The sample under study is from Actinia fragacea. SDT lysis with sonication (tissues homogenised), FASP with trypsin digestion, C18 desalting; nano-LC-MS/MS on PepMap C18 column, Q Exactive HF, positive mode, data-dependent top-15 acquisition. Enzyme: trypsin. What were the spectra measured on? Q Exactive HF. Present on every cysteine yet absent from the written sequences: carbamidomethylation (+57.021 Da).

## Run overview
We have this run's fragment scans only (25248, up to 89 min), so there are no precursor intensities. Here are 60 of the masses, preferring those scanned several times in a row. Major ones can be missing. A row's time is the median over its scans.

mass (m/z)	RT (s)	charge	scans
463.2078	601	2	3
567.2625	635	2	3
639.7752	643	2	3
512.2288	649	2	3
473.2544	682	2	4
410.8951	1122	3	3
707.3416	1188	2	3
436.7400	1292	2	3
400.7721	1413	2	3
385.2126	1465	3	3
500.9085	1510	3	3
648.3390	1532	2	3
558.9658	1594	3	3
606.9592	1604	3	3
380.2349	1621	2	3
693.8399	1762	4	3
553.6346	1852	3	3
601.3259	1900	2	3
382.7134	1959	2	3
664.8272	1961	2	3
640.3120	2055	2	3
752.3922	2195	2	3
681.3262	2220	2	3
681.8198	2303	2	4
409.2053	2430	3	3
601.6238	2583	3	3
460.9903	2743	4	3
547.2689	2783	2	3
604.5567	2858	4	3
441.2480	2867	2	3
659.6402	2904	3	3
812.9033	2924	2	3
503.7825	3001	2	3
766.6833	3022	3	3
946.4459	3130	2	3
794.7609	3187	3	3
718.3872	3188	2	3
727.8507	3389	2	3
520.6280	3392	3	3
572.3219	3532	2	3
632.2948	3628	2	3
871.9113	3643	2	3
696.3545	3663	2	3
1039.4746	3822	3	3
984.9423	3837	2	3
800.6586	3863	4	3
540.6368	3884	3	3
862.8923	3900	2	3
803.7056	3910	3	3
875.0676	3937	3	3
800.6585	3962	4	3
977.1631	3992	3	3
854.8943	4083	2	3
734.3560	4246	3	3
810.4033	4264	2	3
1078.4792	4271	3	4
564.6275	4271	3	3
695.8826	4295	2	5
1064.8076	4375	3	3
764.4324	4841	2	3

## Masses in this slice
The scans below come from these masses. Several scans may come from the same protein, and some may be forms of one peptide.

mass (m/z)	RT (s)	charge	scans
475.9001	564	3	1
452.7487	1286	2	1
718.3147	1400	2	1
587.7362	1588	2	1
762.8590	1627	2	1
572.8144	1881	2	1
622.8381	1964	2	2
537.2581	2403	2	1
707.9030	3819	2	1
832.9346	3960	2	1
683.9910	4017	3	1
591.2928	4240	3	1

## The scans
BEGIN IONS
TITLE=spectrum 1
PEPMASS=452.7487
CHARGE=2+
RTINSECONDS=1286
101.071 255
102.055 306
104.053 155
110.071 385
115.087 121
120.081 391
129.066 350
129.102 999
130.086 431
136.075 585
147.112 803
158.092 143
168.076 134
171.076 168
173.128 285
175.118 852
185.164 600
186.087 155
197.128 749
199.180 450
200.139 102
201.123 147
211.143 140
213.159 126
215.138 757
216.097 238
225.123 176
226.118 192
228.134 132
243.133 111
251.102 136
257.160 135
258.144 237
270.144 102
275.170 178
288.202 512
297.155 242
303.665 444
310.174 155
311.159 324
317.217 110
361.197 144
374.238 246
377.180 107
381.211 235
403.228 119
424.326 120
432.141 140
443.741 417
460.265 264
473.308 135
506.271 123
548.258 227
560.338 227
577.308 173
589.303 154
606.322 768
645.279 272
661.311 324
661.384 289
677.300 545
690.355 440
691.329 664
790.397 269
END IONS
Sequences that fit:
* QGLPQAYK [99%]
Peak annotations:
mz,ion
147.112,y1
310.174,y2
381.211,y3
606.322,y5
303.665,y5^2
186.087,b2
129.102,y1-H2O
130.086,y1-NH3
168.076,b2-H2O
506.271,b5-H2O
577.308,b6-H2O
101.071,a1
158.092,a2
443.741,parent-H2O^2
297.155,internal PQA
136.075,immonium Y

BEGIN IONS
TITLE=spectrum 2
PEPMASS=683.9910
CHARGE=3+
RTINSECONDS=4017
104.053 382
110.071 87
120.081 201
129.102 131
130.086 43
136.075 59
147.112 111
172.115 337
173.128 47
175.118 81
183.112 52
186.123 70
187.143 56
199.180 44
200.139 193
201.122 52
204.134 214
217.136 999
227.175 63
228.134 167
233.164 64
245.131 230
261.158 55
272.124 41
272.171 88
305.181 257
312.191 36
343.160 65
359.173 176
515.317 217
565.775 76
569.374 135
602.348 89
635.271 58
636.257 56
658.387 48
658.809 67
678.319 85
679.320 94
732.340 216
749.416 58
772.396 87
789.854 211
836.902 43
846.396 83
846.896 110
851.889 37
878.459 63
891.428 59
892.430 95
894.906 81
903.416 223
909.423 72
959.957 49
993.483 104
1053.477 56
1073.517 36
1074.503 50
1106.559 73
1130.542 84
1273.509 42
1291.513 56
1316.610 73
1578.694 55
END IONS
Sequences that fit:
* MLNIDFGEHDEFSPLTGK [99%]
Peak annotations:
mz,ion
147.112,y1
204.134,y2
305.181,y3
515.317,y5
602.348,y6
749.416,y7
878.459,y8
993.483,y9
1130.542,y10
565.775,y10^2
1316.610,y12
658.809,y12^2
732.340,y13^2
1578.694,y14
789.854,y14^2
846.396,y15^2
903.416,y16^2
959.957,y17^2
245.131,b2
359.173,b3
129.102,y1-H2O
130.086,y1-NH3
186.123,y2-H2O
201.122,y4-NH3^2
894.906,y16-NH3^2
217.136,a2
678.319,parent-NH3^3
200.139,internal LN-CO
228.134,internal LN
312.191,internal PLT
343.160,internal NID
104.053,immonium M
110.071,immonium H
120.081,immonium F
846.896,y15^2+i

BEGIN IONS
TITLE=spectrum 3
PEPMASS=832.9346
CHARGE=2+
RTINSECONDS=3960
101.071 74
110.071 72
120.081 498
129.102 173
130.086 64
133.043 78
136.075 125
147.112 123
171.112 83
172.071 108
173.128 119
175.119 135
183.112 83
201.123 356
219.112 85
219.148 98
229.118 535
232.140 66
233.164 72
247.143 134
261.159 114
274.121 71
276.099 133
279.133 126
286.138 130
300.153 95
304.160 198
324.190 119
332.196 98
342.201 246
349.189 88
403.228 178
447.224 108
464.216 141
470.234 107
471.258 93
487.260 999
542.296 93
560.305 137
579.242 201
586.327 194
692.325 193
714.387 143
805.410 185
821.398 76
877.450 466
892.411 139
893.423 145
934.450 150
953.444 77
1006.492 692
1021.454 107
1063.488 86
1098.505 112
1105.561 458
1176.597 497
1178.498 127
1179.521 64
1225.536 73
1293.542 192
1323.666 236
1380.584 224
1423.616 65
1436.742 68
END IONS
Sequences that fit:
* EVLFAVEYQVPGTGR [99%]
Peak annotations:
mz,ion
175.119,y1
232.140,y2
487.260,y5
586.327,y6
714.387,y7
877.450,y8
1006.492,y9
1105.561,y10
1176.597,y11
1323.666,y12
1436.742,y13
229.118,b2
342.201,b3
560.305,b5
470.234,y5-NH3
324.190,b3-H2O
471.258,b4-H2O
542.296,b5-H2O
201.123,a2
171.112,internal AV
219.112,internal FA
233.164,internal LF-CO
261.159,internal LF
300.153,internal AVE
332.196,internal LFA
447.224,internal FAVE
101.071,immonium Q
120.081,immonium F
136.075,immonium Y

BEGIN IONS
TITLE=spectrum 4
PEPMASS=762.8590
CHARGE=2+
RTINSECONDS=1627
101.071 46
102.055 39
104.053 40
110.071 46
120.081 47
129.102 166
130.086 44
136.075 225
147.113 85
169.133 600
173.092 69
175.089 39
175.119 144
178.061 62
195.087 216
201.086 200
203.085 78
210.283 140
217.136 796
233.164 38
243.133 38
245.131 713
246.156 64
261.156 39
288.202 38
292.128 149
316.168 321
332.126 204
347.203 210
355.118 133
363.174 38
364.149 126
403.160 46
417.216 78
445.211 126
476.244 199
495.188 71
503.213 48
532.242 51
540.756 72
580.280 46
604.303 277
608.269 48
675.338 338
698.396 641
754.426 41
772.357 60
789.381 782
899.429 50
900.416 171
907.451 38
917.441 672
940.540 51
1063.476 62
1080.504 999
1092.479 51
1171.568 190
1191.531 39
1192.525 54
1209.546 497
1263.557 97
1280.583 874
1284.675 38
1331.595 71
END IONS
Sequences that fit:
* LMAEYQNAQETAR [99%]
Peak annotations:
mz,ion
175.119,y1
246.156,y2
347.203,y3
476.244,y4
604.303,y5
675.338,y6
789.381,y7
917.441,y8
1080.504,y9
540.756,y9^2
1209.546,y10
1280.583,y11
245.131,b2
316.168,b3
445.211,b4
608.269,b5
772.357,y7-NH3
899.429,y8-H2O
900.416,y8-NH3
1063.476,y9-NH3
532.242,y9-NH3^2
1191.531,y10-H2O
1192.525,y10-NH3
1263.557,y11-NH3
217.136,a2
417.216,a4
580.280,a5
173.092,internal TA
175.089,internal MA-CO
201.086,internal AE
203.085,internal MA
292.128,internal YQ
332.126,internal MAE
364.149,internal AEY
495.188,internal MAEY
101.071,immonium Q
102.055,immonium E
104.053,immonium M
136.075,immonium Y

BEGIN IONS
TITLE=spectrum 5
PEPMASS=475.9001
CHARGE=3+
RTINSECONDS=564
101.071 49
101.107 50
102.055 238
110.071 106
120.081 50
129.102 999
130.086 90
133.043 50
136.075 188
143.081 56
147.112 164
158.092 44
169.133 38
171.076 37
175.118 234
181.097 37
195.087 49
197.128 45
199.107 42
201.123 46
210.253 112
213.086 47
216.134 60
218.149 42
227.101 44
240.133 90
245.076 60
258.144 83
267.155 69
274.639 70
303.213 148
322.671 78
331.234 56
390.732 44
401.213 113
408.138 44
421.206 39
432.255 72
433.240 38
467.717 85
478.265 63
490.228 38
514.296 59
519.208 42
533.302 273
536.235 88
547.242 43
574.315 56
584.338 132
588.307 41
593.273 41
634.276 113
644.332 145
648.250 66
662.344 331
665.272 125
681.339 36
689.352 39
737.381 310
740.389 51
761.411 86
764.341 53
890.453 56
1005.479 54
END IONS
Sequences that fit:
* KEYDEVETEKR [99%]
Peak annotations:
mz,ion
175.118,y1
303.213,y2
432.255,y3
533.302,y4
267.155,y4^2
662.344,y5
761.411,y6
890.453,y7
1005.479,y8
258.144,b2
421.206,b3
536.235,b4
665.272,b5
764.341,b6
158.092,y1-NH3
644.332,y5-H2O
322.671,y5-H2O^2
240.133,b2-H2O
519.208,b4-NH3
648.250,b5-NH3
101.107,a1
408.138,internal EYD
102.055,immonium E
136.075,immonium Y

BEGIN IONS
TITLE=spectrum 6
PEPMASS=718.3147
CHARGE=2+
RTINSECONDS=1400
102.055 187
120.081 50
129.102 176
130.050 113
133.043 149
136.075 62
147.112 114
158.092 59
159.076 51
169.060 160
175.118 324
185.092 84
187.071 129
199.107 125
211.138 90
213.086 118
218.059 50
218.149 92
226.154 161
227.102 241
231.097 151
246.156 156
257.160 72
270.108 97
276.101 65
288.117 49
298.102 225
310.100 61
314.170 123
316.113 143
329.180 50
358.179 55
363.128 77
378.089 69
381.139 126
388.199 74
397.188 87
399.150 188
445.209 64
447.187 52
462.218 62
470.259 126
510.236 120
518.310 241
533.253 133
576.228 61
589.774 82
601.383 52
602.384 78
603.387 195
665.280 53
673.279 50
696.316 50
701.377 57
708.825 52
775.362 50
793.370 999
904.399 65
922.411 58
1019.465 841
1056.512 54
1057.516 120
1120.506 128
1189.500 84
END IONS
Sequences that fit:
* EGETPEPYADEAK [99%]
Peak annotations:
mz,ion
147.112,y1
218.149,y2
462.218,y4
533.253,y5
696.316,y6
793.370,y7
397.188,y7^2
922.411,y8
1019.465,y9
510.236,y9^2
1120.506,y10
187.071,b2
316.113,b3
129.102,y1-H2O
329.180,y3-H2O
775.362,y7-H2O
904.399,y8-H2O
169.060,b2-H2O
298.102,b3-H2O
399.150,b4-H2O
102.055,a1
159.076,a2
288.117,a3
199.107,internal TP
213.086,internal ET-H2O
227.102,internal PE
231.097,internal ET
447.187,internal PYAD
576.228,internal PYADE
673.279,internal PEPYAD
136.075,immonium Y

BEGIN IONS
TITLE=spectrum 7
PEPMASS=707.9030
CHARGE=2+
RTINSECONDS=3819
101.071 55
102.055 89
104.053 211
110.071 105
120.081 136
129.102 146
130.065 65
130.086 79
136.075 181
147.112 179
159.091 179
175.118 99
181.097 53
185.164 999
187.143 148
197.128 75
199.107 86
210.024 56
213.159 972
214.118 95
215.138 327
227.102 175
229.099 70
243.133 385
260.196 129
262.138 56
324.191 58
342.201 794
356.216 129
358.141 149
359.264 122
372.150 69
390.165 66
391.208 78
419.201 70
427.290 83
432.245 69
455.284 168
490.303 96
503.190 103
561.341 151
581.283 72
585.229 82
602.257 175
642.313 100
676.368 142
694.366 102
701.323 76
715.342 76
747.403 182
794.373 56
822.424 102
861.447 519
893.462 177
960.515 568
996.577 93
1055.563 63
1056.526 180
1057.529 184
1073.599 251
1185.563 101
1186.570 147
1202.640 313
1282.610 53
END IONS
Sequences that fit:
* VLEIVNADAMVIK [99%]
Peak annotations:
mz,ion
147.112,y1
260.196,y2
359.264,y3
490.303,y4
561.341,y5
676.368,y6
747.403,y7
861.447,y8
960.515,y9
1073.599,y10
1202.640,y11
213.159,b2
342.201,b3
455.284,b4
1056.526,b10
129.102,y1-H2O
130.086,y1-NH3
324.191,b3-H2O
185.164,a2
427.290,a4
214.118,internal VN
215.138,internal LE-CO
243.133,internal LE
356.216,internal LEI
372.150,internal NADA
102.055,immonium E
104.053,immonium M
1057.529,b10+i

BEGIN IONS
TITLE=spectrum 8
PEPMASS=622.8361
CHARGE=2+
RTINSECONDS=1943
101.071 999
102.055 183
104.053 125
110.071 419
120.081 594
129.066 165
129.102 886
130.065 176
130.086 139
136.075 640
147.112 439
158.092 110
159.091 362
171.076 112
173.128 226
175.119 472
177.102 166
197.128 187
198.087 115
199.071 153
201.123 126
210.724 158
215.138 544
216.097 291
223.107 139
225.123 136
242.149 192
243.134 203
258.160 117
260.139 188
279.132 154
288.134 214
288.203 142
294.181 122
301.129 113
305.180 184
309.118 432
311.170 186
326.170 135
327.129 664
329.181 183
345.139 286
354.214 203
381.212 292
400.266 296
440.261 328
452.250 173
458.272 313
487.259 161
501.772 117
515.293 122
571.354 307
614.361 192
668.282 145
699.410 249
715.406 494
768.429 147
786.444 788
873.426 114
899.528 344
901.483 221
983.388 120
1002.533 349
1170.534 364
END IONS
Sequences that fit:
* EITWTVDKPR [99%]
Peak annotations:
mz,ion
175.119,y1
400.266,y3
515.293,y4
614.361,y5
715.406,y6
901.483,y7
1002.533,y8
501.772,y8^2
243.134,b2
158.092,y1-NH3
225.123,b2-H2O
326.170,b3-H2O
102.055,a1
215.138,a2
159.091,immonium W

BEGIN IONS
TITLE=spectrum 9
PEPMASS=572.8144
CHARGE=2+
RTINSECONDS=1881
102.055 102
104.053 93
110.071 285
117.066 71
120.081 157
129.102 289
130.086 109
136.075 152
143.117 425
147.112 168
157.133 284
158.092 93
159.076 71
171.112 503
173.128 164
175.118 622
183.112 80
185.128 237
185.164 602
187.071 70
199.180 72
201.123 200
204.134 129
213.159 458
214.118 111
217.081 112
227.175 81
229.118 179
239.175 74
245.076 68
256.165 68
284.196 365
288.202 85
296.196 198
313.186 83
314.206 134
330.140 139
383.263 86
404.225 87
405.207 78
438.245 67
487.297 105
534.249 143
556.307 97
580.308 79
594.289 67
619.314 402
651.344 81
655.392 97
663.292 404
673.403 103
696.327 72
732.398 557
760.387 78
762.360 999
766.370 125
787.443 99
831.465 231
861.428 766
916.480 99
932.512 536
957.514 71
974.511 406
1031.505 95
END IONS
Sequences that fit:
* AVIVVEETER [99%]
Peak annotations:
mz,ion
175.118,y1
405.207,y3
534.249,y4
663.292,y5
762.360,y6
861.428,y7
974.511,y8
171.112,b2
284.196,b3
383.263,b4
158.092,y1-NH3
143.117,a2
102.055,immonium E
Probably co-isolated: VLTVISQTQR [z=2] - b2 213.159, b3 314.206, y3 404.225, y5 619.314, y6 732.398, y7 831.465, y8 932.512

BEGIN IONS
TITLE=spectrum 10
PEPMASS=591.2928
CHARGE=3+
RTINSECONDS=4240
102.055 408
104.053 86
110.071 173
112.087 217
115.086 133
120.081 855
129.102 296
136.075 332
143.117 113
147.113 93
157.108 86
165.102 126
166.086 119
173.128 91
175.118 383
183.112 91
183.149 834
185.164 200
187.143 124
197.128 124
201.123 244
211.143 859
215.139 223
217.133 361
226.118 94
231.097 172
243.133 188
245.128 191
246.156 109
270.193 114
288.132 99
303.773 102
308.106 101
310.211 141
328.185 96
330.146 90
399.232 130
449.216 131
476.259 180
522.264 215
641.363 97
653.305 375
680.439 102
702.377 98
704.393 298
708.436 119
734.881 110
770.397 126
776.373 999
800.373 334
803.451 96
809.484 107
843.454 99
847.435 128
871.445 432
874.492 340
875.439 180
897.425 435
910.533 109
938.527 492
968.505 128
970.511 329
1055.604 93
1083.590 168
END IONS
Sequences that fit:
* MRPLYDVPFMFEAR [99%]
Peak annotations:
mz,ion
175.118,y1
246.156,y2
522.264,y4
653.305,y5
800.373,y6
897.425,y7
449.216,y7^2
776.373,b6
875.439,b7
157.108,y1-H2O
102.055,immonium E
104.053,immonium M
112.087,immonium R-NH3
120.081,immonium F
136.075,immonium Y

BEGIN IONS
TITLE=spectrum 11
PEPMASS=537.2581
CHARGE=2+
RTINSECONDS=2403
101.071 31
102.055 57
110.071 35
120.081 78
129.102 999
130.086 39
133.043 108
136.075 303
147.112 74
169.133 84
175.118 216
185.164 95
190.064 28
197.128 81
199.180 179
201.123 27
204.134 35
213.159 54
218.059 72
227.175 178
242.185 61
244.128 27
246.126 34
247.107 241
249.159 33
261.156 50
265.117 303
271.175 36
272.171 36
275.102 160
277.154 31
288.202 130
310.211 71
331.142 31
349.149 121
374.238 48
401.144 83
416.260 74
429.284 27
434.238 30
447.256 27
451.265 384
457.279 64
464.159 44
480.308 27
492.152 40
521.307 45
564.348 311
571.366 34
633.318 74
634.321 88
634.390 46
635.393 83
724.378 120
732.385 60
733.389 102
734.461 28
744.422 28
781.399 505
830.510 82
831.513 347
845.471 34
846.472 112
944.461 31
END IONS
Sequences that fit:
* EYGCIYLR [99%]
Peak annotations:
mz,ion
175.118,y1
288.202,y2
451.265,y3
564.348,y4
724.378,y5
781.399,y6
944.461,y7
271.175,y2-NH3
434.238,y3-NH3
275.102,b2-H2O
492.152,b4-H2O
102.055,a1
265.117,a2
331.142,internal GCI
133.043,immonium C(cam)
136.075,immonium Y

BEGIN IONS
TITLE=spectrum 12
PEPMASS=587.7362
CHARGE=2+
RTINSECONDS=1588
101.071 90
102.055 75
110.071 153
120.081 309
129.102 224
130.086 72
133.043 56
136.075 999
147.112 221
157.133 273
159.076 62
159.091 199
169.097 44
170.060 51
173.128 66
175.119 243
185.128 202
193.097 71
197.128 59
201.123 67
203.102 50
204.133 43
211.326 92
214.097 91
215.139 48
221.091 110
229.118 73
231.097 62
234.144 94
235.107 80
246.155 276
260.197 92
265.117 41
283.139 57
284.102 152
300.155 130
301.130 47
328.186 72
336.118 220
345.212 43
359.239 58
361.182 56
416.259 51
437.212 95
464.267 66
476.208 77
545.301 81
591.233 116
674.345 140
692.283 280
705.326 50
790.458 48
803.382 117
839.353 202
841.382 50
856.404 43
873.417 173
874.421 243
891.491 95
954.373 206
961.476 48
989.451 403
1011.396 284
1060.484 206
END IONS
Sequences that fit:
* YGDFTDDDAR [99%]
Peak annotations:
mz,ion
175.119,y1
246.155,y2
361.182,y3
476.208,y4
591.233,y5
692.283,y6
839.353,y7
954.373,y8
1011.396,y9
221.091,b2
336.118,b3
193.097,a2
120.081,immonium F
136.075,immonium Y

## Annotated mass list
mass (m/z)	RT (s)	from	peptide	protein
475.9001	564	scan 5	KEYDEVETEKR	Glucosidase 2 subunit beta (A0A6P8HD93)
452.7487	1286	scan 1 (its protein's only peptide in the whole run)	QGLPQAYK	Uncharacterized protein LOC116301635 (A0A6P8IIL5) (rests on one peptide)
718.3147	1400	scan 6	EGETPEPYADEAK	Staphylococcal nuclease domain-containing protein 1 (A0A6P8HJE2)
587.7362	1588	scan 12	YGDFTDDDAR	Staphylococcal nuclease domain-containing protein 1 (A0A6P8HJE2)
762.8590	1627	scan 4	LMAEYQNAQETAR	Staphylococcal nuclease domain-containing protein 1 (A0A6P8HJE2)
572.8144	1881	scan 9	AVIVVEETER	Staphylococcal nuclease domain-containing protein 1 (A0A6P8HJE2)
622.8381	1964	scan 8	EITWTVDKPR	Staphylococcal nuclease domain-containing protein 1 (A0A6P8HJE2)
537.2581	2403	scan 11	EYGCIYLR	Staphylococcal nuclease domain-containing protein 1 (A0A6P8HJE2)
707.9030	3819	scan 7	VLEIVNADAMVIK	Staphylococcal nuclease domain-containing protein 1 (A0A6P8HJE2)
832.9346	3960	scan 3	EVLFAVEYQVPGTGR	Staphylococcal nuclease domain-containing protein 1 (A0A6P8HJE2)
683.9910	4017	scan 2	MLNIDFGEHDEFSPLTGK	Glucosidase 2 subunit beta (A0A6P8HD93)
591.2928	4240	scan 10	MRPLYDVPFMFEAR	Staphylococcal nuclease domain-containing protein 1 (A0A6P8HJE2)

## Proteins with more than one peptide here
- Scans 2 and 5: 2 peptides of Glucosidase 2 subunit beta (LOC116287952, A0A6P8HD93, Actinia tenebrosa). These scans cover residues 341-351 and 363-380 of its 490 residues.
- Scans 3, 4, 6, 7, 8, 9, 10, 11 and 12: 9 peptides of Staphylococcal nuclease domain-containing protein 1 (LOC116289914, A0A6P8HJE2, Actinia tenebrosa). These scans cover residues 83-105, 166-175, 225-237, 335-347, 383-396, 657-666, 857-869 and 878-887 of its 894 residues.